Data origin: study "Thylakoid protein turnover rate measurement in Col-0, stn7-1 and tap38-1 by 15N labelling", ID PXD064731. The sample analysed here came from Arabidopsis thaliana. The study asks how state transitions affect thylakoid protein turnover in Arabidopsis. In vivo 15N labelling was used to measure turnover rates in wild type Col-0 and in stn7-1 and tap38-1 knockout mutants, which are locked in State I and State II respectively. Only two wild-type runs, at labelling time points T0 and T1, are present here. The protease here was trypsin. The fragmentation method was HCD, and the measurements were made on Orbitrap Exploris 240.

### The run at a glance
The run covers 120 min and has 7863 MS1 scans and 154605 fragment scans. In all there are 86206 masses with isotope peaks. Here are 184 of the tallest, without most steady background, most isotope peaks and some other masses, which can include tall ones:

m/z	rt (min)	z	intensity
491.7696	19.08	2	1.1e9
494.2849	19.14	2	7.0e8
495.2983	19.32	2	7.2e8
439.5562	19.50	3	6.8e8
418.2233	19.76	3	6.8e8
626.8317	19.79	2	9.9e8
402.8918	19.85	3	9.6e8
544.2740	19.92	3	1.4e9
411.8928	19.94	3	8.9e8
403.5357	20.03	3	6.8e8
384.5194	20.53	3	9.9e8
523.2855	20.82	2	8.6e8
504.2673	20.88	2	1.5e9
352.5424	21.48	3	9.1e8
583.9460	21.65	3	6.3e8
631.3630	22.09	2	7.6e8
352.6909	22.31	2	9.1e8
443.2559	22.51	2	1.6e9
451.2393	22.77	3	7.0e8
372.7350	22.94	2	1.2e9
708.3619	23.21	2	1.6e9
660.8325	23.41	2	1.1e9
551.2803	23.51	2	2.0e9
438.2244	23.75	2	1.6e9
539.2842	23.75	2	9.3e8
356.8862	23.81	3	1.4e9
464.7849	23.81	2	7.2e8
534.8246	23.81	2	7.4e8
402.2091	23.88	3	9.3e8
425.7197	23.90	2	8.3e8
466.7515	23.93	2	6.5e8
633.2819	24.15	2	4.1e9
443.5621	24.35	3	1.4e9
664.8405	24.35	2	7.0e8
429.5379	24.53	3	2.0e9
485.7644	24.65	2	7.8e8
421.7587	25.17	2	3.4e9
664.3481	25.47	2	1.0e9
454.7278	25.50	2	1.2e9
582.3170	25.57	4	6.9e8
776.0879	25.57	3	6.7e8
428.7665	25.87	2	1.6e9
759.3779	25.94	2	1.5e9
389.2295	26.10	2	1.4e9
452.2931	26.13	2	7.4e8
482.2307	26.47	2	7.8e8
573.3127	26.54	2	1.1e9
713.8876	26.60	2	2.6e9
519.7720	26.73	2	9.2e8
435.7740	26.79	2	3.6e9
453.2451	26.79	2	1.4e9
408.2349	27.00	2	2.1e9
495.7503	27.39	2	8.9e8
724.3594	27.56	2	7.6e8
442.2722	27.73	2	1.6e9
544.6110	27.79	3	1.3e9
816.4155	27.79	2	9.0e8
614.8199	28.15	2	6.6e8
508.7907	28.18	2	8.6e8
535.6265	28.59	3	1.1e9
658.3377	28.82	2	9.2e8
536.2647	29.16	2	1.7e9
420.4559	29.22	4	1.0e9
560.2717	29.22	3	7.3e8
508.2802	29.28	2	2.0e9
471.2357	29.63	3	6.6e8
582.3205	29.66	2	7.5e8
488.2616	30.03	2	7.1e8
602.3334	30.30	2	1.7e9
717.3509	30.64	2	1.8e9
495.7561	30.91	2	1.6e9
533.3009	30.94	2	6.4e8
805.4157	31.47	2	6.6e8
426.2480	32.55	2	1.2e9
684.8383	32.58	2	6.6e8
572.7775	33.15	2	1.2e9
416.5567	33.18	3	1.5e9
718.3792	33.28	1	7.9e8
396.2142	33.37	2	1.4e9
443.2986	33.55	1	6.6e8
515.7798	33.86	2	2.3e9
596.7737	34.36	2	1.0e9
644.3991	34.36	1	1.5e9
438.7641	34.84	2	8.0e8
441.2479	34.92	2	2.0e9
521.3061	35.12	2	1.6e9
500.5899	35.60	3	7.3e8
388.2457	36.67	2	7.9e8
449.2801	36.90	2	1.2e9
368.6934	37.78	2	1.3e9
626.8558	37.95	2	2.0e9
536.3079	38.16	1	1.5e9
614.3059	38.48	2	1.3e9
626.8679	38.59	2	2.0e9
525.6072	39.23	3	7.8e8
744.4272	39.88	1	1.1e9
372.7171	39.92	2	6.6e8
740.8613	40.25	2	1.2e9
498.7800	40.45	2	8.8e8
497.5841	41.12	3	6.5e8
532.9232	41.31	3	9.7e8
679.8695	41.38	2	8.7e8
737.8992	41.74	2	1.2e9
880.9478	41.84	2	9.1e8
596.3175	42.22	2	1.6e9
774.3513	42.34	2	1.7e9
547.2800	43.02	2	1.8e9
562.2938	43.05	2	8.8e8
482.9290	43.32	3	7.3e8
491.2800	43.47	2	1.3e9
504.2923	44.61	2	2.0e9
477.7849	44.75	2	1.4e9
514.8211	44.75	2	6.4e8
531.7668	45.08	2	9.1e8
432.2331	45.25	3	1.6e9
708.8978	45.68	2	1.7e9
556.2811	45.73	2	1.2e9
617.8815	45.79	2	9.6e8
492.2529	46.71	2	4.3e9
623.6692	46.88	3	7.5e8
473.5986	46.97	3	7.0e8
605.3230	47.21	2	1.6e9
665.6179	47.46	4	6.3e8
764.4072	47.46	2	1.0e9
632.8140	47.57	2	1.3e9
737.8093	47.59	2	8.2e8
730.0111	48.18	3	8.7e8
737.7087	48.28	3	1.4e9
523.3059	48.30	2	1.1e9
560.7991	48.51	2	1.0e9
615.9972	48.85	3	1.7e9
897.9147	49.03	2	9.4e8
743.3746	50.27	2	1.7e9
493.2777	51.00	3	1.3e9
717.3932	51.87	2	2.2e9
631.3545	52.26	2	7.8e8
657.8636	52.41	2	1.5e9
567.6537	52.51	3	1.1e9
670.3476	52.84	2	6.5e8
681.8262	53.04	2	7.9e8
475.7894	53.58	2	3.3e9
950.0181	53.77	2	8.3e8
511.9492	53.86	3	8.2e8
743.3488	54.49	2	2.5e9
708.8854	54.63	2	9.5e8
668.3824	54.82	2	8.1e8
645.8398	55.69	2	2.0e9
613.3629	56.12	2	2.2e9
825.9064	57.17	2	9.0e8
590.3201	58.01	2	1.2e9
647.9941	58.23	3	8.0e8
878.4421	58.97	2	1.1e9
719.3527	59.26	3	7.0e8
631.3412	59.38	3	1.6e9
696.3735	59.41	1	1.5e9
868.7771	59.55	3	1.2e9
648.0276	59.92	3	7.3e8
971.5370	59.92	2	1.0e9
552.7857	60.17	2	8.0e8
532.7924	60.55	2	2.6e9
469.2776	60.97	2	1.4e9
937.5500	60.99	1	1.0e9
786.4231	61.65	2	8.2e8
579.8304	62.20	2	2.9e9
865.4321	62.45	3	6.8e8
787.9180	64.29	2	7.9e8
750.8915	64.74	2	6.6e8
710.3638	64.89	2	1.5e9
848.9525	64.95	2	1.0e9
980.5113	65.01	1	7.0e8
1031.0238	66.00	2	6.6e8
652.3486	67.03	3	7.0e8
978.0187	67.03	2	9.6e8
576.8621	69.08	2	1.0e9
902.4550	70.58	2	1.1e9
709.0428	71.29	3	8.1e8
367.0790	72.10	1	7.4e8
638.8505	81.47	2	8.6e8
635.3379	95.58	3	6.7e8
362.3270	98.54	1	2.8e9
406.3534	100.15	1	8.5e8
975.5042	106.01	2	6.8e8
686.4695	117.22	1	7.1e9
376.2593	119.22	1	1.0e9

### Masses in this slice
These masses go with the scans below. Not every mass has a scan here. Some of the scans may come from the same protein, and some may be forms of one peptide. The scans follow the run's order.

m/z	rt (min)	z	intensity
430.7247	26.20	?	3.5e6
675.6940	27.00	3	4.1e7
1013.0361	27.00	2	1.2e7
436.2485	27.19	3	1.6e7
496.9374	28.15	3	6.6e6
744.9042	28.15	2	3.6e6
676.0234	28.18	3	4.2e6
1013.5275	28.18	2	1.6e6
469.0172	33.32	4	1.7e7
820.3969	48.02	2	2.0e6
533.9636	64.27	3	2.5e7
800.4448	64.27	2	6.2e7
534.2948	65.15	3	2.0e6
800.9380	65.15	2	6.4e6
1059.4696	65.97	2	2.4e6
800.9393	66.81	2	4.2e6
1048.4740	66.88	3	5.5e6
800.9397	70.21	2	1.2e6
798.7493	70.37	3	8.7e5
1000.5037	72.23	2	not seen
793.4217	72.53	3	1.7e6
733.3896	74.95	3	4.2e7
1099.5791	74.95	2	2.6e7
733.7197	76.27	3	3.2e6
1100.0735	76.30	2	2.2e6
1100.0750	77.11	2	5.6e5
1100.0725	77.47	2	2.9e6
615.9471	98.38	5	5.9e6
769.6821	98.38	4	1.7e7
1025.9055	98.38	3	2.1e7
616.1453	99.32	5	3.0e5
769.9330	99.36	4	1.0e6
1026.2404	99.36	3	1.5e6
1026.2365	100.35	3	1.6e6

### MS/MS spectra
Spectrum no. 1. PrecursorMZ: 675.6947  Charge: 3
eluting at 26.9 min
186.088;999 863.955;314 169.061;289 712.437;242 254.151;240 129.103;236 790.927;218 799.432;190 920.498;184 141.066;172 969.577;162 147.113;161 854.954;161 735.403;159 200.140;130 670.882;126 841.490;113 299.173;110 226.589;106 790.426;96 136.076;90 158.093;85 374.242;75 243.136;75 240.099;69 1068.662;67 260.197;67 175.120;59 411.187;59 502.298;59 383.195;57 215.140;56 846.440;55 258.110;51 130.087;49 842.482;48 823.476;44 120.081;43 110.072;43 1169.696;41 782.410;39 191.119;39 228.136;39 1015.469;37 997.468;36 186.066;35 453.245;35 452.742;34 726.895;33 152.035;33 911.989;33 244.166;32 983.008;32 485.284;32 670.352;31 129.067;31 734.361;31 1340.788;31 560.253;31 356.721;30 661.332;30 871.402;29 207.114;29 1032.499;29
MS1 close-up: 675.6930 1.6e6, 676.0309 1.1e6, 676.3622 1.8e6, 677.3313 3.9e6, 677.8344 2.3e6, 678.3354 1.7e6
Peaks accounted for:
147.113: y1
260.197: y2
374.242: y3
502.298: y4
712.437: y6
356.721: y6^2
969.577: y8
1169.696: y10
670.882: y12^2
735.403: y13^2
799.432: y14^2
863.955: y15^2
920.498: y16^2
186.088: b2
299.173: b3
129.103: y1-18
130.087: y1-17
823.476: y7-18
726.895: y13-17^2
790.426: y14-18^2
790.927: y14-17^2
854.954: y15-18^2
911.989: y16-17^2
169.061: b2-17
411.187: b4-17
158.093: a2
200.140: NI-28 internal
215.140: IE-28 internal
228.136: NI internal
240.099: EQ-18 internal
243.136: IE internal
258.110: EQ internal
453.245: PIQN internal
ID: ANIEQEGNTVKEPIQNIK
Reliability: secure
Alternatives: nothing close
Source protein: Lipoxygenase 2, chloroplastic (LOX2, P38418)

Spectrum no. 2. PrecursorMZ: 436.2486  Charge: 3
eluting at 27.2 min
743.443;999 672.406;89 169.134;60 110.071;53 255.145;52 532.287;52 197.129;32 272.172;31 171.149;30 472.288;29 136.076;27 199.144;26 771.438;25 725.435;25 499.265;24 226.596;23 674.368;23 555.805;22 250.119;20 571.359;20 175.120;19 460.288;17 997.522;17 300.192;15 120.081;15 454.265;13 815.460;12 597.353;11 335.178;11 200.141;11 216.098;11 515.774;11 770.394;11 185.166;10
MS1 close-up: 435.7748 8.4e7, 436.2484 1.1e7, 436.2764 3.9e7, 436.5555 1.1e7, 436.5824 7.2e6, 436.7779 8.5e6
Peaks accounted for:
175.120: y1
272.172: y2
532.287: y4
335.178: y5^2
770.394: y6
997.522: y9
499.265: y9^2
555.805: y10^2
197.129: b2
255.145: y2-17
169.134: a2
110.071: immonium H
136.076: immonium Y
ID: PVIGGLTHPYPR
Reliability: secure
Alternatives: nothing close
Source protein: Lipoxygenase 2, chloroplastic (LOX2, P38418)

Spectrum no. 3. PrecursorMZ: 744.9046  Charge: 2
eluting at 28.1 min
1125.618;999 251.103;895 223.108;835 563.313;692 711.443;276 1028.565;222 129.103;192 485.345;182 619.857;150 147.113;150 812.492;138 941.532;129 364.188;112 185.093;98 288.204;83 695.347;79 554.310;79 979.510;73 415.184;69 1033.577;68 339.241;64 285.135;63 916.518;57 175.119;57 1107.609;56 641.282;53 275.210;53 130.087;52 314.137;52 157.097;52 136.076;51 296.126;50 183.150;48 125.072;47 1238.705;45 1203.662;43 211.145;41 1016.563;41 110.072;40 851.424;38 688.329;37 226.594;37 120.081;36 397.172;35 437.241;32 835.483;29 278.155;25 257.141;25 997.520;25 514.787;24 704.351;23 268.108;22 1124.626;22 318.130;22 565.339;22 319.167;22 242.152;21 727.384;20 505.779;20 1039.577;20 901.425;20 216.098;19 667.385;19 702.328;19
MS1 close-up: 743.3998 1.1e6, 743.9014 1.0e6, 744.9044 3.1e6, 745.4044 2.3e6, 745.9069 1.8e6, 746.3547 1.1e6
Peaks accounted for:
147.113: y1
275.210: y2
485.345: y4
711.443: y6
812.492: y7
941.532: y8
1028.565: y9
514.787: y9^2
1125.618: y10
563.313: y10^2
1238.705: y11
619.857: y11^2
251.103: b2
364.188: b3
129.103: y1-18
130.087: y1-17
505.779: y9-18^2
1107.609: y10-18
554.310: y10-18^2
223.108: a2
157.097: PS-28 internal
183.150: LP-28 internal
185.093: PS internal
211.145: LP internal
296.126: PSE-18 internal
314.137: PSE internal
318.130: SET internal
339.241: PLK internal
415.184: PSET internal
437.241: PEPL internal
565.339: PEPLK internal
641.282: PSETPE internal
136.076: immonium Y
ID: SYLPSETPEPLKK
Reliability: secure
Alternatives: nothing close
Source protein: Lipoxygenase 2, chloroplastic (LOX2, P38418) (or a close relative)

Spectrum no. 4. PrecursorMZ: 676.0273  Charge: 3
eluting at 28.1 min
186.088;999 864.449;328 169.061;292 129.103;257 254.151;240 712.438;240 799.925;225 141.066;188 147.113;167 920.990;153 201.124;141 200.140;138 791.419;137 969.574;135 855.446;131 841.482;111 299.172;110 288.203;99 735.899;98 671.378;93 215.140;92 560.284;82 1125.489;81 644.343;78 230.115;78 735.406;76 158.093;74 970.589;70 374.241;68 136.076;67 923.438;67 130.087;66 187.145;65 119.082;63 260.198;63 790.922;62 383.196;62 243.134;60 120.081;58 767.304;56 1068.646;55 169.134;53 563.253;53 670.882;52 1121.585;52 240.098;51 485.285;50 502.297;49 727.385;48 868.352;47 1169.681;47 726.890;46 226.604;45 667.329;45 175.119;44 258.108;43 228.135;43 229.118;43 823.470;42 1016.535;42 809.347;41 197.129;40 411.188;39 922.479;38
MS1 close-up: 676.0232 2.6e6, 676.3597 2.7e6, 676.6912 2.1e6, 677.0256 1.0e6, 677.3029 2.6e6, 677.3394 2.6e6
Against scan 1, this peptide measures about 1.00 Da heavier. The peaks in common include that scan's y1, y2, y3, y4, y6, y8, y12^2 and y13^2. Moved by the same mass, divided by the ion's charge: that scan's y14^2 to 799.925, y15^2 to 864.449, y16^2 to 920.990.
Peaks accounted for:
147.113: y1
260.198: y2
374.241: y3
502.297: y4
712.438: y6
841.482: y7
969.574: y8
1068.646: y9
670.882: y12^2
735.406: y13^2
799.925: y14^2
864.449: y15^2
920.990: y16^2
186.088: b2
299.172: b3
129.103: y1-18
130.087: y1-17
823.470: y7-18
726.890: y13-17^2
790.922: y14-18^2
791.419: y14-17^2
855.446: y15-18^2
169.061: b2-17
411.188: b4-17
158.093: a2
200.140: NI-28 internal
201.124: TV internal
215.140: IE-28 internal
228.135: NI internal
243.134: IE internal
ID: ANIEQ[Deamidated]EGNTVKEPIQNIK
Reliability: favoured
Alternatives: ANIEQEGN[Deamidated]TVKEPIQNIK - outside chance
Localization is not certain.
Source protein: Lipoxygenase 2, chloroplastic (LOX2, P38418)

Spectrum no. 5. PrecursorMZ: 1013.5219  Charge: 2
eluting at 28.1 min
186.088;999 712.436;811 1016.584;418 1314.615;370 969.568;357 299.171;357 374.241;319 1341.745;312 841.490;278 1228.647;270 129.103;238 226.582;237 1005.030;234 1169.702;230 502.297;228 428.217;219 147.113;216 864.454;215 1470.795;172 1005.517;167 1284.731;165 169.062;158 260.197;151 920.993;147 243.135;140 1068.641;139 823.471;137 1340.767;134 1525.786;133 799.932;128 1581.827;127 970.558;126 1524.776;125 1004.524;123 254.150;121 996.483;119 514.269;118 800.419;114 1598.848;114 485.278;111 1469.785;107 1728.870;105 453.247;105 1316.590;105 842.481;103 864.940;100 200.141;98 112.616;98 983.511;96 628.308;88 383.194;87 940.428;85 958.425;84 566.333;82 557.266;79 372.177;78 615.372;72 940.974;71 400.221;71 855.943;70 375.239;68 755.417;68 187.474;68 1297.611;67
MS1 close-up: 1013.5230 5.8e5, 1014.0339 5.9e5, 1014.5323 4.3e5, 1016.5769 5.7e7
Against scan 1, the neutral mass is about 0.97 Da heavier. The peaks in common include scan 1's b3, y1, y2, y3, y4, y6, y8 and y10. Shifted by that mass, divided by the ion's charge: scan 1's y14^2 to 799.932, y15^2 to 864.454, y16^2 to 920.993.
Peaks accounted for:
147.113: y1
260.197: y2
374.241: y3
502.297: y4
615.372: y5
712.436: y6
841.490: y7
969.568: y8
1068.641: y9
1169.702: y10
1284.731: y11
1341.745: y12
1470.795: y13
1598.848: y14
799.932: y14^2
864.454: y15^2
920.993: y16^2
186.088: b2
299.171: b3
428.217: b4
958.425: b9
1314.615: b12
1524.776: b14
129.103: y1-18
485.278: y4-17
823.471: y7-18
1581.827: y14-17
855.943: y15-17^2
169.062: b2-17
1297.611: b12-17
400.221: a4
1004.524: p-18^2
1005.030: p-17^2
243.135: IE internal
453.247: PIQN internal
566.333: PIQNI internal
1525.786: b14+i
ID: ANIEQEGN[Deamidated]TVKEPIQNIK
Reliability: probable
Alternatives: nothing close
Source protein: Lipoxygenase 2, chloroplastic (LOX2, P38418)

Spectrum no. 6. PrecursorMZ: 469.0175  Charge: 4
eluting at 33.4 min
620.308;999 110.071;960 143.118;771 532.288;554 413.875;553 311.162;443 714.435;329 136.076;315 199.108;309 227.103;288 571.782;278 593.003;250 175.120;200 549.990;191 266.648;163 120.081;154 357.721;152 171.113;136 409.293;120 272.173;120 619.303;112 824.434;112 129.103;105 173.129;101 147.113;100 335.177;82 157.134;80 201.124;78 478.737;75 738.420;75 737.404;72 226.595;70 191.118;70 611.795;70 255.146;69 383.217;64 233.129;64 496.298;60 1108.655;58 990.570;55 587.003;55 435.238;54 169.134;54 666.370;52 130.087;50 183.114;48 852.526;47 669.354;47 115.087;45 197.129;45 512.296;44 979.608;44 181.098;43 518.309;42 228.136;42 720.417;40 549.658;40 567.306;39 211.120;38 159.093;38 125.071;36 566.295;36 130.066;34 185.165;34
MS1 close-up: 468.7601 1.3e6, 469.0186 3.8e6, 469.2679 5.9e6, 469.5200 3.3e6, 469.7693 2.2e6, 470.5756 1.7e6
Relative to scan 2, this peptide measures about 566.32 Da heavier. Shared peaks include that scan's y1, y2, y4 and y5^2.
Peaks accounted for:
175.120: y1
272.173: y2
435.238: y3
532.288: y4
266.648: y4^2
669.354: y5
335.177: y5^2
549.658: y15^3
227.103: b2
990.570: b10
255.146: y2-17
199.108: a2
228.136: IGG internal
110.071: immonium H
136.076: immonium Y
ID: PELARPVIGGLTHPYPR
Reliability: probable
Alternatives: nothing close
Source protein: Lipoxygenase 2, chloroplastic (LOX2, P38418)

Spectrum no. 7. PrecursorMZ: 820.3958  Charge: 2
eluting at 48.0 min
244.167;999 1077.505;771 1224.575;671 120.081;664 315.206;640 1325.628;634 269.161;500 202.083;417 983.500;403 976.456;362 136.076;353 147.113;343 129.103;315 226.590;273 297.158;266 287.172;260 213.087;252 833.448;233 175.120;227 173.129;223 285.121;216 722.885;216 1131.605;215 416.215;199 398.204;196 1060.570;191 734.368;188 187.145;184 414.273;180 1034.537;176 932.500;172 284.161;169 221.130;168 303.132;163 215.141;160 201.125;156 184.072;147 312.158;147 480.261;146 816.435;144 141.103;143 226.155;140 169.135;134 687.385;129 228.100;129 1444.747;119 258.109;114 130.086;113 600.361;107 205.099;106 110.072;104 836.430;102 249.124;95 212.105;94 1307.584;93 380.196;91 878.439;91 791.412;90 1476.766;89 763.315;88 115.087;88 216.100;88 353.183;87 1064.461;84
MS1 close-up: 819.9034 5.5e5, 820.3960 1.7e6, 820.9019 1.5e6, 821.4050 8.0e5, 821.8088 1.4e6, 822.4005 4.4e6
Peaks accounted for:
147.113: y1
244.167: y2
315.206: y3
414.273: y4
600.361: y5
687.385: y6
816.435: y7
976.456: y8
1077.505: y9
1224.575: y10
1325.628: y11
202.083: b3
416.215: b5
129.103: y1-18
130.086: y1-17
226.155: y2-18
184.072: b3-18
297.158: b4-18
398.204: b5-18
1307.584: b12-18
173.129: SI-28 internal
187.145: IT-28 internal
201.125: SI internal
215.141: IT internal
221.130: TF-28 internal
249.124: TF internal
120.081: immonium F
ID: GGSITFTC[Carbamidomethyl]ESWVAPK
Reliability: uncertain
Alternatives: GGSLTFTC[Carbamidomethyl]ESWVAPK - uncertain
Mass alone cannot separate the I and L versions.
Source protein: Lipoxygenase 2, chloroplastic (LOX2, P38418)

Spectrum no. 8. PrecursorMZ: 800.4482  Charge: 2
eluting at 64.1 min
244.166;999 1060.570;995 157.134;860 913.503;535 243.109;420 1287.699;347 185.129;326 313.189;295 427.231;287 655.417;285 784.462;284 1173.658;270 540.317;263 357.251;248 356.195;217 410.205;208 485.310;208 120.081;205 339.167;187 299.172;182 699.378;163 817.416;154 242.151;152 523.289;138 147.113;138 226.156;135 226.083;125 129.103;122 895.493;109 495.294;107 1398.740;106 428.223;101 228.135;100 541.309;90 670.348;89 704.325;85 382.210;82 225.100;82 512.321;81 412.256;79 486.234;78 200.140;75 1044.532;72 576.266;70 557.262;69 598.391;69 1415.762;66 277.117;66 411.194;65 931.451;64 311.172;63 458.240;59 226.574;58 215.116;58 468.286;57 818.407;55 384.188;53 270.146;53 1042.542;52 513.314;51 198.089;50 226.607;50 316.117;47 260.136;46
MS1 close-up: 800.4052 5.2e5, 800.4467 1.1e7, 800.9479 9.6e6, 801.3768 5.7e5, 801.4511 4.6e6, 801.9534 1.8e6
Peaks accounted for:
147.113: y1
244.166: y2
357.251: y3
485.310: y4
598.391: y5
655.417: y6
784.462: y7
913.503: y8
1060.570: y9
1173.658: y10
1287.699: y11
1415.762: y12
185.129: b2
313.189: b3
427.231: b4
540.317: b5
129.103: y1-18
226.156: y2-18
468.286: y4-17
895.493: y8-18
1398.740: y12-17
699.378: y12-18^2
410.205: b4-17
523.289: b5-17
157.134: a2
512.321: a5
200.140: NL-28 internal
215.116: QN-28 internal
228.135: NL internal
242.151: IQ internal
243.109: QN internal
277.117: FE internal
299.172: GIQ internal
316.117: EEG internal
356.195: IQN internal
412.256: GIQL internal
120.081: immonium F
ID: AIQNLFEEGIQLPK
Reliability: secure
Alternatives: nothing close
Source protein: Lipoxygenase 2, chloroplastic (LOX2, P38418)

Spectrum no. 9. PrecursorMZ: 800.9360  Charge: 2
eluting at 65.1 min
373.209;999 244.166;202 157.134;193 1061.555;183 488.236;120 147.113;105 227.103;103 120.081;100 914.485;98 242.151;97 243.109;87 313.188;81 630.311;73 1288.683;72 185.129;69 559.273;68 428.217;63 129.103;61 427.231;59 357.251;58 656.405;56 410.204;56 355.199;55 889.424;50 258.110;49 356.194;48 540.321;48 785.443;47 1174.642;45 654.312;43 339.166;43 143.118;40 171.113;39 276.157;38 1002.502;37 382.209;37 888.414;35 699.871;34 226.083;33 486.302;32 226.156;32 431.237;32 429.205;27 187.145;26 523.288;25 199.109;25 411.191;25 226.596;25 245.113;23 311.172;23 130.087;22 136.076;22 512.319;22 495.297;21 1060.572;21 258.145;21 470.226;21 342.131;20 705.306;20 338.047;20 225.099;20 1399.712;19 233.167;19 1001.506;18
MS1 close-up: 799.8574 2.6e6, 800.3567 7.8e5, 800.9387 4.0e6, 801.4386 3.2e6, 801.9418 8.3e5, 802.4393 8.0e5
Against scan 8, the neutral mass is about 0.98 Da heavier. Shared peaks include that scan's b2, b3, b4, b5, y1, y2 and y3. Shifted by that mass: scan 8's y6 to 656.405, y7 to 785.443, y8 to 914.485, y9 to 1061.555, y10 to 1174.642.
Peaks accounted for:
147.113: y1
244.166: y2
357.251: y3
656.405: y6
785.443: y7
914.485: y8
1061.555: y9
1174.642: y10
1288.683: y11
185.129: b2
313.188: b3
427.231: b4
540.321: b5
1002.502: b9
129.103: y1-18
130.087: y1-17
226.156: y2-18
1399.712: y12-17
699.871: y12-18^2
410.204: b4-17
523.288: b5-17
157.134: a2
512.319: a5
356.194: IQN internal
120.081: immonium F
ID: AIQNLFEEGIQ[Deamidated]LPK
Reliability: secure
Alternatives: nothing close
Source protein: Lipoxygenase 2, chloroplastic (LOX2, P38418)

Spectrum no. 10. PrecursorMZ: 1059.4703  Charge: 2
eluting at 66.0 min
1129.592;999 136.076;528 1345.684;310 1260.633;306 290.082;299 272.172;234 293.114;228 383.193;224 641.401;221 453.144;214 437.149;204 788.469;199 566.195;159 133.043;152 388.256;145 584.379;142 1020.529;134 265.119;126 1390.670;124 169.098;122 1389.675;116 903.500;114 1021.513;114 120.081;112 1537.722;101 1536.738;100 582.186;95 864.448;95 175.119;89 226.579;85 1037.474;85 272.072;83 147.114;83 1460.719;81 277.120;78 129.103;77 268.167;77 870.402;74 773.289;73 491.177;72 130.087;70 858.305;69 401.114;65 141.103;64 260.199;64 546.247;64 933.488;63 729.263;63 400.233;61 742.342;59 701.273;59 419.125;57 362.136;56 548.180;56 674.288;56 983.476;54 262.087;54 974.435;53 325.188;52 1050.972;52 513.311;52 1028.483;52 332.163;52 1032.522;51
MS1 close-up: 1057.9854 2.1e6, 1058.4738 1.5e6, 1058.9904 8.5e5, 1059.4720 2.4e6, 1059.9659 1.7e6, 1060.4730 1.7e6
Peaks accounted for:
147.114: y1
260.199: y2
388.256: y4
584.379: y6
641.401: y7
788.469: y8
903.500: y9
1129.592: y11
1260.633: y12
1389.675: y13
1536.738: y14
293.114: b2
453.144: b3
582.186: b4
729.263: b5
858.305: b6
129.103: y1-18
130.087: y1-17
265.119: a2
262.087: EC[Carbamidomethyl]-28 internal
272.072: EC[Carbamidomethyl]-18 internal
277.120: EF internal
290.082: EC[Carbamidomethyl] internal
325.188: PVGA internal
401.114: EC[Carbamidomethyl]E-18 internal
419.125: EC[Carbamidomethyl]E internal
437.149: C[Carbamidomethyl]EF internal
566.195: EC[Carbamidomethyl]EF internal
120.081: immonium F
133.043: immonium C(cam)
136.076: immonium Y
1390.670: y13+i
ID: YEC[Carbamidomethyl]EFEMPEDFGPVGAIK
Reliability: secure
Alternatives: nothing close
Source protein: Lipoxygenase 2, chloroplastic (LOX2, P38418)

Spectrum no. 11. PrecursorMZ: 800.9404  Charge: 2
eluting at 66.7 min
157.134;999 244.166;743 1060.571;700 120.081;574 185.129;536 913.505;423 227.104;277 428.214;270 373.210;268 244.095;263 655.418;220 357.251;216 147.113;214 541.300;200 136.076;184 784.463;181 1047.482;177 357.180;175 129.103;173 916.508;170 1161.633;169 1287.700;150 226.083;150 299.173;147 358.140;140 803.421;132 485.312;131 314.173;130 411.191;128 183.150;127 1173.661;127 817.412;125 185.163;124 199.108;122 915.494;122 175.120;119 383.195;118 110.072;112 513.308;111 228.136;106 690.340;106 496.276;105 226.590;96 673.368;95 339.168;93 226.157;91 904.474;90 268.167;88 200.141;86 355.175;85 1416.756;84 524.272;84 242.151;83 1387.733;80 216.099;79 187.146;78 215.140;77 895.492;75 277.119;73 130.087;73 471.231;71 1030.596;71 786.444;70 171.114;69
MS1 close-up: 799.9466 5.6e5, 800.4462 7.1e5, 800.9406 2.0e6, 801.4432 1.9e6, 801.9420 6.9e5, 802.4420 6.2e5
The same precursor as scan 9, but 2 min later. A modification may sit on another residue here, which would move the fragments between the two sites. Recurring here: scan 9's b2, y1, y2 and y3.
Peaks accounted for:
147.113: y1
244.166: y2
357.251: y3
485.312: y4
655.418: y6
784.463: y7
913.505: y8
1060.571: y9
1173.661: y10
1287.700: y11
1416.756: y12
185.129: b2
314.173: b3
428.214: b4
541.300: b5
817.412: b7
129.103: y1-18
130.087: y1-17
226.157: y2-18
895.492: y8-18
411.191: b4-17
524.272: b5-17
157.134: a2
513.308: a5
171.114: GI internal
200.141: NL-28 internal
216.099: Q[Deamidated]N-28 internal
228.136: NL internal
242.151: IQ internal
244.095: Q[Deamidated]N internal
277.119: FE internal
299.173: GIQ internal
357.180: IQ[Deamidated]N internal
120.081: immonium F
ID: AIQ[Deamidated]NLFEEGIQLPK
Reliability: secure
Alternatives: nothing close
Source protein: Lipoxygenase 2, chloroplastic (LOX2, P38418)

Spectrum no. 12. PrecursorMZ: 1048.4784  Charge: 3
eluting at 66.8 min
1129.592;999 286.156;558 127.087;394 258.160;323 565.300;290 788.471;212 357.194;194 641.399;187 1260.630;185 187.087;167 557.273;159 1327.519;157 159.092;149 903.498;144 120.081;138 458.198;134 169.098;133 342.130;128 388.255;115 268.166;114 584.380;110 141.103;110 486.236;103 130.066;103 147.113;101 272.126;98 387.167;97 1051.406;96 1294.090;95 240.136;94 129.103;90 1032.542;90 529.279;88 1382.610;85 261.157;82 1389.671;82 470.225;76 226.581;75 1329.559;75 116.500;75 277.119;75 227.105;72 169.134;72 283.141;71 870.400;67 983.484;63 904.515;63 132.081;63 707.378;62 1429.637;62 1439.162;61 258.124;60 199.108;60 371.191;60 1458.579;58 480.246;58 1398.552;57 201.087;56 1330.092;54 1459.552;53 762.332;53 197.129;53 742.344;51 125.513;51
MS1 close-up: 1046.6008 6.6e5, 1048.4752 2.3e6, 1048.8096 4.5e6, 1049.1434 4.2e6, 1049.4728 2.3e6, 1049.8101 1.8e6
Compared with scan 10, the neutral mass is about 1025.49 Da heavier. The peaks in common include scan 10's y4, y6, y7, y8, y9, y11, y12 and y13.
Peaks accounted for:
147.113: y1
388.255: y4
584.380: y6
641.399: y7
788.471: y8
903.498: y9
1032.542: y10
1129.592: y11
565.300: y11^2
1260.630: y12
1389.671: y13
1429.637: y25^2
286.156: b2
357.194: b3
486.236: b4
557.273: b5
129.103: y1-18
258.160: a2
529.279: a5
141.103: AP-28 internal
169.098: AP internal
169.134: PV-28 internal
197.129: PV internal
199.108: PE-28 internal
201.087: AE internal
227.105: PE internal
258.124: WA internal
272.126: AEA internal
277.119: EF internal
342.130: PDE internal
387.167: WAE internal
470.225: PDEK internal
762.332: PDEKYE internal
120.081: immonium F
159.092: immonium W
ID: VWAEAPDEKYEC[Carbamidomethyl]EFEMPEDFGPVGAIK
Reliability: secure
Alternatives: nothing close
Source protein: Lipoxygenase 2, chloroplastic (LOX2, P38418)

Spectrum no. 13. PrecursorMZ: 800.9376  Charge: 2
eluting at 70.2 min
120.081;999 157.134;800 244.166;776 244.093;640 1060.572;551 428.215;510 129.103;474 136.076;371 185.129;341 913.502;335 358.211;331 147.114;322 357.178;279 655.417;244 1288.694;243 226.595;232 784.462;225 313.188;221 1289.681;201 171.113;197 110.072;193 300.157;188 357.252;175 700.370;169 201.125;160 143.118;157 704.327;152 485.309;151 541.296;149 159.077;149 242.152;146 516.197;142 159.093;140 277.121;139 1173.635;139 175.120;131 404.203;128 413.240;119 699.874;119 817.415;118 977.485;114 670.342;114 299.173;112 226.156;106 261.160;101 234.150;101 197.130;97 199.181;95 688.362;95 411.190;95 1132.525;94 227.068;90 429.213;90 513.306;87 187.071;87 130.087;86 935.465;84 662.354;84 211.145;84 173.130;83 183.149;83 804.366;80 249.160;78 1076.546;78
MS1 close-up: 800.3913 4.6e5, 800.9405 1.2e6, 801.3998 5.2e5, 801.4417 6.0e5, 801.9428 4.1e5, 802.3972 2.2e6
Same precursor as scan 9, but 5 min later. A modification may sit on another residue here, which would move the fragments between the two sites. The peaks in common include scan 9's b2, b3, y1, y2, y3 and y11.
Peaks accounted for:
147.114: y1
244.166: y2
357.252: y3
485.309: y4
655.417: y6
784.462: y7
913.502: y8
1060.572: y9
1288.694: y11
185.129: b2
313.188: b3
428.215: b4
541.296: b5
688.362: b6
817.415: b7
129.103: y1-18
130.087: y1-17
226.156: y2-18
699.874: y12-18^2
700.370: y12-17^2
411.190: b4-17
157.134: a2
513.306: a5
143.118: GI-28 internal
159.077: EG-28 internal
171.113: GI internal
183.149: LP-28 internal
187.071: EG internal
211.145: LP internal
242.152: IQ internal
244.093: QN[Deamidated] internal
261.160: LF internal
277.121: FE internal
299.173: GIQ internal
300.157: EGI internal
357.178: IQN[Deamidated] internal
120.081: immonium F
ID: AIQN[Deamidated]LFEEGIQLPK
Reliability: secure
Alternatives: nothing close
Source protein: Lipoxygenase 2, chloroplastic (LOX2, P38418)

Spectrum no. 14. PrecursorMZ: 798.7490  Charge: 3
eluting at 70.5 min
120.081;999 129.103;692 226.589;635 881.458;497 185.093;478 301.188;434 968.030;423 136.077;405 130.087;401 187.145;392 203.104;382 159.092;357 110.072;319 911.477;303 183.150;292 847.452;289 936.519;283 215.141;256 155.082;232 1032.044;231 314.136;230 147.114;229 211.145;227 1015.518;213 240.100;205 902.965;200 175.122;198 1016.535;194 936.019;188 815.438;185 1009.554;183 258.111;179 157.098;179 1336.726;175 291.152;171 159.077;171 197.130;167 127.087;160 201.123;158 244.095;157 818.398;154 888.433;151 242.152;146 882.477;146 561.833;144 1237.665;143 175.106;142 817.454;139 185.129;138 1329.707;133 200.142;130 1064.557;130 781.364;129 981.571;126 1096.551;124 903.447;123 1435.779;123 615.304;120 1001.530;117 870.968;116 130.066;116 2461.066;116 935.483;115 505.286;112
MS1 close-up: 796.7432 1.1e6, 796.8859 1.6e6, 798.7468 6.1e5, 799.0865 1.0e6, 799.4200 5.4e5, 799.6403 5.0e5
Peaks accounted for:
175.122: y1
881.458: y7
1009.554: y8
505.286: y8^2
1237.665: y10
1336.726: y11
1435.779: y12
847.452: y14^2
911.477: y15^2
968.030: y16^2
1032.044: y17^2
1096.551: y18^2
203.104: b2
817.454: y7-64
902.965: y15-17^2
936.019: y16-64^2
185.093: b2-18
314.136: b3-18
175.106: a2
120.081: immonium F
936.519: y16-64^2+i
ID: TTEQLQEEVVDLKGELFM[Oxidation]LR
Reliability: secure
Alternatives: nothing close
Source protein: Large ribosomal subunit protein uL29c (RPL29, Q9FJP3)

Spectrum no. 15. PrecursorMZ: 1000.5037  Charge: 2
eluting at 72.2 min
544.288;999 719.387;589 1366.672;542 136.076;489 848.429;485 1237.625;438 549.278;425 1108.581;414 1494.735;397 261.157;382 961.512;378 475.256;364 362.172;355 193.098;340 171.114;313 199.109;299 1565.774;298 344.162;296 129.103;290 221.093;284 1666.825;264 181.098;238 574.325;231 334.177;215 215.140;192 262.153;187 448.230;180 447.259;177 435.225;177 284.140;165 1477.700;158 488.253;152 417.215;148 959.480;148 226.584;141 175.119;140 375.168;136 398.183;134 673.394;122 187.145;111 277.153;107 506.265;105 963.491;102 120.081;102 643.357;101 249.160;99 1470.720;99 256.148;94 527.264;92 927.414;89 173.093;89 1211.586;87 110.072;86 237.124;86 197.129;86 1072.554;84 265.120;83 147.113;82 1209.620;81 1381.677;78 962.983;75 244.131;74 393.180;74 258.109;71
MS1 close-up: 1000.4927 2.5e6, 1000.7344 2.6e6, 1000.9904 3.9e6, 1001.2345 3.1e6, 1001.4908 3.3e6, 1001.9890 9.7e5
Peaks accounted for:
175.119: y1
262.153: y2
448.230: y3
549.278: y4
719.387: y6
848.429: y7
961.512: y8
1108.581: y9
1237.625: y10
1366.672: y11
1494.735: y12
1565.774: y13
1666.825: y14
221.093: b2
334.177: b3
435.225: b4
506.265: b5
1477.700: y12-17
962.983: y16-18^2
417.215: b4-18
488.253: b5-18
193.098: a2
171.114: GI internal
173.093: TA internal
187.145: IT-28 internal
197.129: IT-18 internal
215.140: IT internal
249.160: YI-28 internal
258.109: QE internal
277.153: YI internal
375.168: TWS internal
120.081: immonium F
136.076: immonium Y
963.491: y16-18^2+i
ID: GYITAQEEFLEGITWSR
Reliability: probable
Alternatives: nothing close
Source protein: Lipoxygenase 2, chloroplastic (LOX2, P38418)

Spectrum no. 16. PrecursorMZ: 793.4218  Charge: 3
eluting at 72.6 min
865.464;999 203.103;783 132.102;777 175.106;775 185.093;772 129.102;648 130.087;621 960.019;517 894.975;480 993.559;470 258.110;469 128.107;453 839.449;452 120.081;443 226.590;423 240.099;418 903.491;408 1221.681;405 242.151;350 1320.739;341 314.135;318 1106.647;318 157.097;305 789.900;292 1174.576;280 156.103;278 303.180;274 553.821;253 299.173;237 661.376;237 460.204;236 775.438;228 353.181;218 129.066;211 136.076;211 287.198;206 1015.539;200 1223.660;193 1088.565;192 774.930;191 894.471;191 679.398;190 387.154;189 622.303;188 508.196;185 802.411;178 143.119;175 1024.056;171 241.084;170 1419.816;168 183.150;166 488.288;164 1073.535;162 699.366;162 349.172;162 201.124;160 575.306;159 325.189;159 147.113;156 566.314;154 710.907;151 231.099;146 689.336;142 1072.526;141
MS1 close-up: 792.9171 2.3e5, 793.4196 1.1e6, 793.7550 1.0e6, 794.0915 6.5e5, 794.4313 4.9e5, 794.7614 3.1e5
Compared with scan 14, the neutral mass is about 15.98 Da lighter. Shared peaks include scan 14's b2. Moved by the same mass: that scan's y7 to 865.464, y8 to 993.559, y10 to 1221.681, y11 to 1320.739, y12 to 1419.816.
Peaks accounted for:
566.314: y4
679.398: y5
865.464: y7
993.559: y8
1106.647: y9
553.821: y9^2
1221.681: y10
1320.739: y11
1419.816: y12
774.930: y13^2
839.449: y14^2
903.491: y15^2
960.019: y16^2
1024.056: y17^2
1088.565: y18^2
203.103: b2
460.204: b4
894.471: y15-18^2
894.975: y15-17^2
1015.539: y17-17^2
185.093: b2-18
314.135: b3-18
175.106: a2
231.099: TE internal
240.099: EQ-18 internal
242.151: QL internal
258.110: EQ internal
387.154: QEE internal
120.081: immonium F
775.438: y13^2+i
ID: TTEQLQEEVVDLKGELFMLR
Reliability: secure
Alternatives: nothing close
Source protein: Large ribosomal subunit protein uL29c (RPL29, Q9FJP3)

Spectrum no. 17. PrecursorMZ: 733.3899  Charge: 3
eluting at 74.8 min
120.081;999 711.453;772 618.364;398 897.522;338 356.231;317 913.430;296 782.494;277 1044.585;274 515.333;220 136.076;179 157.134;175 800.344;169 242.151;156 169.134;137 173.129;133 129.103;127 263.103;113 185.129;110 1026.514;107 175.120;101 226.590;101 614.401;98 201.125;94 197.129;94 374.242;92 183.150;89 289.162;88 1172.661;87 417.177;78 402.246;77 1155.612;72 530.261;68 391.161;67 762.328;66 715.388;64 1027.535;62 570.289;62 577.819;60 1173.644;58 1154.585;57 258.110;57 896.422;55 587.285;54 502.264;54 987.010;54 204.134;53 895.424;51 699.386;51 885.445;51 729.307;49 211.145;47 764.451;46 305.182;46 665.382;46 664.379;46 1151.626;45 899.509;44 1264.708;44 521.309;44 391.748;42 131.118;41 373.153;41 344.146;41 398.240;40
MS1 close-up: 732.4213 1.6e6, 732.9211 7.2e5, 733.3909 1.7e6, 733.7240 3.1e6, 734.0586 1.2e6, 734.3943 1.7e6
Peaks accounted for:
175.120: y1
289.162: y2
402.246: y3
515.333: y4
614.401: y5
711.453: y6
356.231: y6^2
782.494: y7
391.748: y7^2
897.522: y8
1044.585: y9
1172.661: y10
185.129: b2
242.151: b3
570.289: b6
800.344: b8
913.430: b9
1026.514: b10
1154.585: b11
1155.612: y10-17
577.819: y10-18^2
895.424: b9-18
157.134: a2
169.134: PV-28 internal
197.129: PV internal
258.110: GEA internal
263.103: FD internal
344.146: DDI internal
391.161: QFD internal
120.081: immonium F
896.422: b9-18+i
ID: ALGEAQDDILQFDAPVLINR
Reliability: secure
Alternatives: nothing close
Source protein: Lipoxygenase 2, chloroplastic (LOX2, P38418)

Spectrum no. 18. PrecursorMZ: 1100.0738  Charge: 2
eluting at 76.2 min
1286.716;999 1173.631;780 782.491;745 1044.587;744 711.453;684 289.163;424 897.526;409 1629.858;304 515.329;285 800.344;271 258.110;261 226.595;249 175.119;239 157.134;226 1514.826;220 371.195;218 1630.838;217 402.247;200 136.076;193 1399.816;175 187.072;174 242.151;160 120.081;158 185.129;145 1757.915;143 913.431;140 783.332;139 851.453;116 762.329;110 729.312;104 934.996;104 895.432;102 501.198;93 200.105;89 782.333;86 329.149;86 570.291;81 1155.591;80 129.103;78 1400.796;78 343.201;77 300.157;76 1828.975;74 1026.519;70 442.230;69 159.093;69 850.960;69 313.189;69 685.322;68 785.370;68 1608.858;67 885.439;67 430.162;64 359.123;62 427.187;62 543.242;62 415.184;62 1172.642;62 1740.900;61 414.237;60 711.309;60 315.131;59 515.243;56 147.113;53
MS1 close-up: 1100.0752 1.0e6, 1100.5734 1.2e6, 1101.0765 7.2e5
Compared with scan 17, this peptide measures about 0.99 Da heavier. Shared peaks include that scan's y1, y2, y3, y4, y6, y7, y8 and y9. Moved by the same mass: that scan's y10 to 1173.631.
Peaks accounted for:
175.119: y1
289.163: y2
402.247: y3
515.329: y4
711.453: y6
782.491: y7
897.526: y8
1044.587: y9
1173.631: y10
1286.716: y11
1514.826: y13
1629.858: y14
1757.915: y15
185.129: b2
242.151: b3
371.195: b4
442.230: b5
570.291: b6
685.322: b7
800.344: b8
913.431: b9
1026.519: b10
1740.900: y15-17
782.333: b8-18
157.134: a2
343.201: a4
414.237: a5
885.439: a9
187.072: GE internal
200.105: AQ internal
258.110: GEA internal
300.157: LGE internal
315.131: AQD internal
329.149: EAQ internal
359.123: QDD internal
430.162: AQDD internal
120.081: immonium F
ID: ALGEAQDDILQ[Deamidated]FDAPVLINR
Reliability: secure
Alternatives: nothing close
Source protein: Lipoxygenase 2, chloroplastic (LOX2, P38418)

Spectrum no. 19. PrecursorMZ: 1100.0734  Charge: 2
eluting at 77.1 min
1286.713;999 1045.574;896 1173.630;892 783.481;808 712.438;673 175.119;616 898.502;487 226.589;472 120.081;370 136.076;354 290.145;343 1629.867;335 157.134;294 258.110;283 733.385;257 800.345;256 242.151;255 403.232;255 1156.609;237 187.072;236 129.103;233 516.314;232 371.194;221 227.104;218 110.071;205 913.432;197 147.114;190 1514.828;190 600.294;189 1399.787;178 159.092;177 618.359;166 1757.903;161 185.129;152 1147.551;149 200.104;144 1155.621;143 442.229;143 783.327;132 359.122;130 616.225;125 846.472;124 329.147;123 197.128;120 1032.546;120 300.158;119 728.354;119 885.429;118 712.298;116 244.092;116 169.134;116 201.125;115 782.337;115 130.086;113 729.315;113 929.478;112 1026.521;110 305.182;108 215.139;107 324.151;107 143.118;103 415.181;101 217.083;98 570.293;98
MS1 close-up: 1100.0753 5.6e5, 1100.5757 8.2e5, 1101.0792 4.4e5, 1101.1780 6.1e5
Same precursor as scan 18. A modification may sit on another residue here, which would move the fragments between the two sites. The peaks in common include scan 18's b9, b10, y1, y10, y11, y13, y14 and y15.
Peaks accounted for:
175.119: y1
290.145: y2
403.232: y3
516.314: y4
712.438: y6
783.481: y7
898.502: y8
1045.574: y9
1173.630: y10
1286.713: y11
1399.787: y12
1514.828: y13
1629.867: y14
1757.903: y15
185.129: b2
242.151: b3
371.194: b4
442.229: b5
570.293: b6
800.345: b8
913.432: b9
1026.521: b10
1155.621: y10-18
1156.609: y10-17
782.337: b8-18
783.327: b8-17
157.134: a2
885.429: a9
169.134: PV-28 internal
187.072: GE internal
197.128: PV internal
200.104: AQ internal
244.092: QD internal
258.110: GEA internal
300.158: LGE internal
329.147: EAQ internal
359.122: QDD internal
120.081: immonium F
ID: ALGEAQDDILQFDAPVLIN[Deamidated]R
Reliability: secure
Alternatives: nothing close
Source protein: Lipoxygenase 2, chloroplastic (LOX2, P38418)

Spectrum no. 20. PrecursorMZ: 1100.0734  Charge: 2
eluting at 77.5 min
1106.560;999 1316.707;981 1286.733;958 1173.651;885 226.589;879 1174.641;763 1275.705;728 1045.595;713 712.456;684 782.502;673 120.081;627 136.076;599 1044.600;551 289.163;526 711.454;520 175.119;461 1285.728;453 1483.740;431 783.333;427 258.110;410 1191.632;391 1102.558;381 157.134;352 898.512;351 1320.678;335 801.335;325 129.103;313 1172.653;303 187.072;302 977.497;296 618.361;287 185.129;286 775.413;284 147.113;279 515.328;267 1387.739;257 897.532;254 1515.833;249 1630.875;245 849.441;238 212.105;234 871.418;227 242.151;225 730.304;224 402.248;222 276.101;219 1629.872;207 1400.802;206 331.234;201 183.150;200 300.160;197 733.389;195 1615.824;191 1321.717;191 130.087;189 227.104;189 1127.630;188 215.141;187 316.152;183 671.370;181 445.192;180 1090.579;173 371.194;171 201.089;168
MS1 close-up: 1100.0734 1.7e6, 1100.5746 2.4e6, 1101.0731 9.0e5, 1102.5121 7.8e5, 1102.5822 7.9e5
Same precursor as scan 19 and at about the same time. A modification may sit on another residue here, which would move the fragments between the two sites. Recurring here: that scan's b2, b3, b4 and y1.
Peaks accounted for:
175.119: y1
289.163: y2
402.248: y3
515.328: y4
711.454: y6
782.502: y7
897.532: y8
1044.600: y9
1172.653: y10
1285.728: y11
185.129: b2
242.151: b3
371.194: b4
801.335: b8
157.134: a2
258.110: GEA internal
120.081: immonium F
1045.595: y9+i
ID: ALGEAQ[Deamidated]DDILQFDAPVLINR
Reliability: favoured
Alternatives: nothing close
Source protein: Lipoxygenase 2, chloroplastic (LOX2, P38418), if the peptide is right

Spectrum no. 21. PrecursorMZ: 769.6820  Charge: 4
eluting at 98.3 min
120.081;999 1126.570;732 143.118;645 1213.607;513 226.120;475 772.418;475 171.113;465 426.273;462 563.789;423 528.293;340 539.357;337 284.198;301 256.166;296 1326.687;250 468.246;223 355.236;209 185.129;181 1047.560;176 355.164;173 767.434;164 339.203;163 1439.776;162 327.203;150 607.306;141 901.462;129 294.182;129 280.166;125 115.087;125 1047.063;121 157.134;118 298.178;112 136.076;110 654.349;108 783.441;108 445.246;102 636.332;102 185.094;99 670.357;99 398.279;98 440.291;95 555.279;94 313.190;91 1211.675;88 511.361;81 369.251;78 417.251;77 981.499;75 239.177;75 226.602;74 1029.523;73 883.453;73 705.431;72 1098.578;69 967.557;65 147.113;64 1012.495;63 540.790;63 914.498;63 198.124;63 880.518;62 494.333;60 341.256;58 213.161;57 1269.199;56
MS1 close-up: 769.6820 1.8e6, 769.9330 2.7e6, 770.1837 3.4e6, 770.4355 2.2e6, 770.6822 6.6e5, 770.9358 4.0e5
Peaks accounted for:
147.113: y1
294.182: y2
528.293: y4
772.418: y6
901.462: y7
1029.523: y8
1126.570: y9
563.789: y9^2
1213.607: y10
607.306: y10^2
1326.687: y11
1439.776: y12
1047.063: y18^2
171.113: b2
284.198: b3
355.236: b4
426.273: b5
539.357: b6
883.453: y7-18
1012.495: y8-17
555.279: y9-17^2
705.431: b8-18
143.118: a2
398.279: a5
511.361: a6
157.134: LA-28 internal
185.094: PS internal
185.129: LA internal
198.124: PQ-28 internal
213.161: VL internal
226.120: PQ internal
256.166: LAA internal
280.166: LPS-18 internal
298.178: LPS internal
339.203: PQI internal
355.164: PQE internal
369.251: LAAL internal
445.246: PSIF internal
468.246: PQIE internal
654.349: PQIESV internal
670.357: PSIFPQ internal
120.081: immonium F
1047.560: y18^2+i
ID: AVLAALPSIFPQIESVLLSPQEPFPHFK
Reliability: secure
Alternatives: nothing close
Source protein: Lipoxygenase 2, chloroplastic (LOX2, P38418)

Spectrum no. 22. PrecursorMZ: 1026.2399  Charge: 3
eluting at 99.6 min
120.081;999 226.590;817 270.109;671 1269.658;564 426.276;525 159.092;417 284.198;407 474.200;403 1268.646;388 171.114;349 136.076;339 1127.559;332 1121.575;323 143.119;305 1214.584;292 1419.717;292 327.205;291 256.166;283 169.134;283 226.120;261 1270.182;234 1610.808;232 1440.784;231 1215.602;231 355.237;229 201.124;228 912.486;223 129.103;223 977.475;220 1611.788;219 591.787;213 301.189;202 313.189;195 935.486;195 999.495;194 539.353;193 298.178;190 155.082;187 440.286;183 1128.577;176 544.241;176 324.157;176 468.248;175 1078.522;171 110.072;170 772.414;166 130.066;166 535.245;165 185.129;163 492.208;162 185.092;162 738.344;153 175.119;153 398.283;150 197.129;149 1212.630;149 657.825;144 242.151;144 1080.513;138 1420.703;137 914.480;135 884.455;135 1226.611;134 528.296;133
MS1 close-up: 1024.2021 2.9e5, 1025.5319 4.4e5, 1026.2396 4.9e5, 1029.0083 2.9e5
Against scan 21, this peptide measures about 1.00 Da heavier. The peaks in common include that scan's b2, b3, b4, b5, b6, y4 and y6. Moved by the same mass: that scan's y9 to 1127.559, y10 to 1214.584, y12 to 1440.784.
Peaks accounted for:
528.296: y4
772.414: y6
1127.559: y9
1214.584: y10
1440.784: y12
1269.658: y22^2
171.114: b2
284.198: b3
355.237: b4
426.276: b5
539.353: b6
129.103: y1-18
1212.630: y21-17^2
143.119: a2
256.166: LAA internal
298.178: LPS internal
468.248: PQIE internal
110.072: immonium H
120.081: immonium F
ID: AVLAALPSIFPQIESVLLSPQ[Deamidated]EPFPHFK
Reliability: probable
Alternatives: nothing close
Source protein: Lipoxygenase 2, chloroplastic (LOX2, P38418)

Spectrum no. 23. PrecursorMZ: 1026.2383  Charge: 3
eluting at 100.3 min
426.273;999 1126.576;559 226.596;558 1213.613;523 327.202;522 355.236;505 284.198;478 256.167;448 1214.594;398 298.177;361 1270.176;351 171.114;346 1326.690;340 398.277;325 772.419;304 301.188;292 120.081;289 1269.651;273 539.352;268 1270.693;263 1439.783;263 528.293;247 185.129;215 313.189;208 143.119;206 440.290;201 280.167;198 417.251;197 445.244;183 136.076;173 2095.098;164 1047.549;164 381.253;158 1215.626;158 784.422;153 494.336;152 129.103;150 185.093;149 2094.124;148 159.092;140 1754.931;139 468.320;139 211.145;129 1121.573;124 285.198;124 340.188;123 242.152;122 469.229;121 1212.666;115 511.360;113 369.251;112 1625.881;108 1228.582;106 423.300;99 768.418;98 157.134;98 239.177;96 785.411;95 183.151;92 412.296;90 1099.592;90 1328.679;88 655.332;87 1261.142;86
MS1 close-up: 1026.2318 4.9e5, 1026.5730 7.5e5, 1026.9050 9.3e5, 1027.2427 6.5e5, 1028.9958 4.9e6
Same precursor as scan 22. A modification may sit on another residue here, which would move the fragments between the two sites. Recurring here: scan 22's b2, b3, b4, b5, b6, y4, y6 and y22^2.
Peaks accounted for:
528.293: y4
772.419: y6
1126.576: y9
1213.613: y10
1326.690: y11
1439.783: y12
1625.881: y14
1754.931: y15
2094.124: y18
1047.549: y18^2
1269.651: y22^2
171.114: b2
284.198: b3
355.236: b4
426.273: b5
539.352: b6
129.103: y1-18
655.332: y11-17^2
1261.142: y22-17^2
143.119: a2
398.277: a5
511.360: a6
157.134: LA-28 internal
183.151: LP-28 internal
185.093: PS internal
185.129: LA internal
211.145: LP internal
256.167: LAA internal
280.167: LPS-18 internal
298.177: LPS internal
340.188: PQ[Deamidated]I internal
369.251: LAAL internal
445.244: PSIF internal
469.229: PQ[Deamidated]IE internal
120.081: immonium F
ID: AVLAALPSIFPQ[Deamidated]IESVLLSPQEPFPHFK
Reliability: favoured
Alternatives: AVLAALPSIFPQIESVLLSPQEPFPHFK at M+1 - outside chance
The 1 Da shift has two readings: isotope or deamidation.
Source protein: Lipoxygenase 2, chloroplastic (LOX2, P38418)

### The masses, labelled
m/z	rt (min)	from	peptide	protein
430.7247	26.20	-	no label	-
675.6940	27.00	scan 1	ANIEQEGNTVKEPIQNIK	LOX2
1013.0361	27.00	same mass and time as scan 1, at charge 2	ANIEQEGNTVKEPIQNIK	LOX2
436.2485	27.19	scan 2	PVIGGLTHPYPR	LOX2
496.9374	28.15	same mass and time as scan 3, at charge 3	SYLPSETPEPLKK	LOX2 (or a close relative)
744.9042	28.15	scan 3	SYLPSETPEPLKK	LOX2 (or a close relative)
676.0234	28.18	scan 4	ANIEQ[Deamidated]EGNTVKEPIQNIK (site uncertain)	LOX2
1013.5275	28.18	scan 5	ANIEQEGN[Deamidated]TVKEPIQNIK	LOX2
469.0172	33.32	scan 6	PELARPVIGGLTHPYPR	LOX2
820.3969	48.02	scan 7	GGSITFTC[Carbamidomethyl]ESWVAPK (I or L uncertain)	LOX2
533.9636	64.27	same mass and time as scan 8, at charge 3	AIQNLFEEGIQLPK	LOX2
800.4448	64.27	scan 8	AIQNLFEEGIQLPK	LOX2
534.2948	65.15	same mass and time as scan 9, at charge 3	AIQNLFEEGIQ[Deamidated]LPK	LOX2
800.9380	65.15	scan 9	AIQNLFEEGIQ[Deamidated]LPK	LOX2
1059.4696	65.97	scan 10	YEC[Carbamidomethyl]EFEMPEDFGPVGAIK	LOX2
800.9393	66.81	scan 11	AIQ[Deamidated]NLFEEGIQLPK	LOX2
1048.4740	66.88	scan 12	VWAEAPDEKYEC[Carbamidomethyl]EFEMPEDFGPVGAIK	LOX2
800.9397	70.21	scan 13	AIQN[Deamidated]LFEEGIQLPK	LOX2
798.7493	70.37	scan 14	TTEQLQEEVVDLKGELFM[Oxidation]LR	RPL29
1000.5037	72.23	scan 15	GYITAQEEFLEGITWSR	LOX2
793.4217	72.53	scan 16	TTEQLQEEVVDLKGELFMLR	RPL29
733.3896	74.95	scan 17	ALGEAQDDILQFDAPVLINR	LOX2
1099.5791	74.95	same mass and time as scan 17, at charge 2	ALGEAQDDILQFDAPVLINR	LOX2
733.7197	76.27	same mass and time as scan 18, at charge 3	ALGEAQDDILQ[Deamidated]FDAPVLINR	LOX2
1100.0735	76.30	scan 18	ALGEAQDDILQ[Deamidated]FDAPVLINR	LOX2
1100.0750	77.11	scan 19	ALGEAQDDILQFDAPVLIN[Deamidated]R	LOX2
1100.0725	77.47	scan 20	ALGEAQ[Deamidated]DDILQFDAPVLINR (uncertain)	LOX2, if the peptide is right
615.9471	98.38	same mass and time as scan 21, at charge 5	AVLAALPSIFPQIESVLLSPQEPFPHFK	LOX2
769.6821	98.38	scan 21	AVLAALPSIFPQIESVLLSPQEPFPHFK	LOX2
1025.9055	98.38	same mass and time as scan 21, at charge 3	AVLAALPSIFPQIESVLLSPQEPFPHFK	LOX2
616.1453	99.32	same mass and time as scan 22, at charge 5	AVLAALPSIFPQIESVLLSPQ[Deamidated]EPFPHFK	LOX2
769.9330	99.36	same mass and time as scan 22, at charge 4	AVLAALPSIFPQIESVLLSPQ[Deamidated]EPFPHFK	LOX2
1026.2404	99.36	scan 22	AVLAALPSIFPQIESVLLSPQ[Deamidated]EPFPHFK	LOX2
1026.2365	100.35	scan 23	AVLAALPSIFPQ[Deamidated]IESVLLSPQEPFPHFK (uncertain)	LOX2

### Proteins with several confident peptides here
- Scans 1, 2, 3, 4, 5, 6, 7, 8, 9, 10, 11, 12, 13, 15, 17, 18, 19, 21, 22 and 23: 11 peptides of Lipoxygenase 2, chloroplastic (LOX2, P38418). These scans cover residues 57-74, 77-93, 128-154, 174-188, 202-214, 256-272, 315-356 and 370-389 of its 896 residues. 1 of the peptides could also come from a close relative. Scan 20 may belong here too.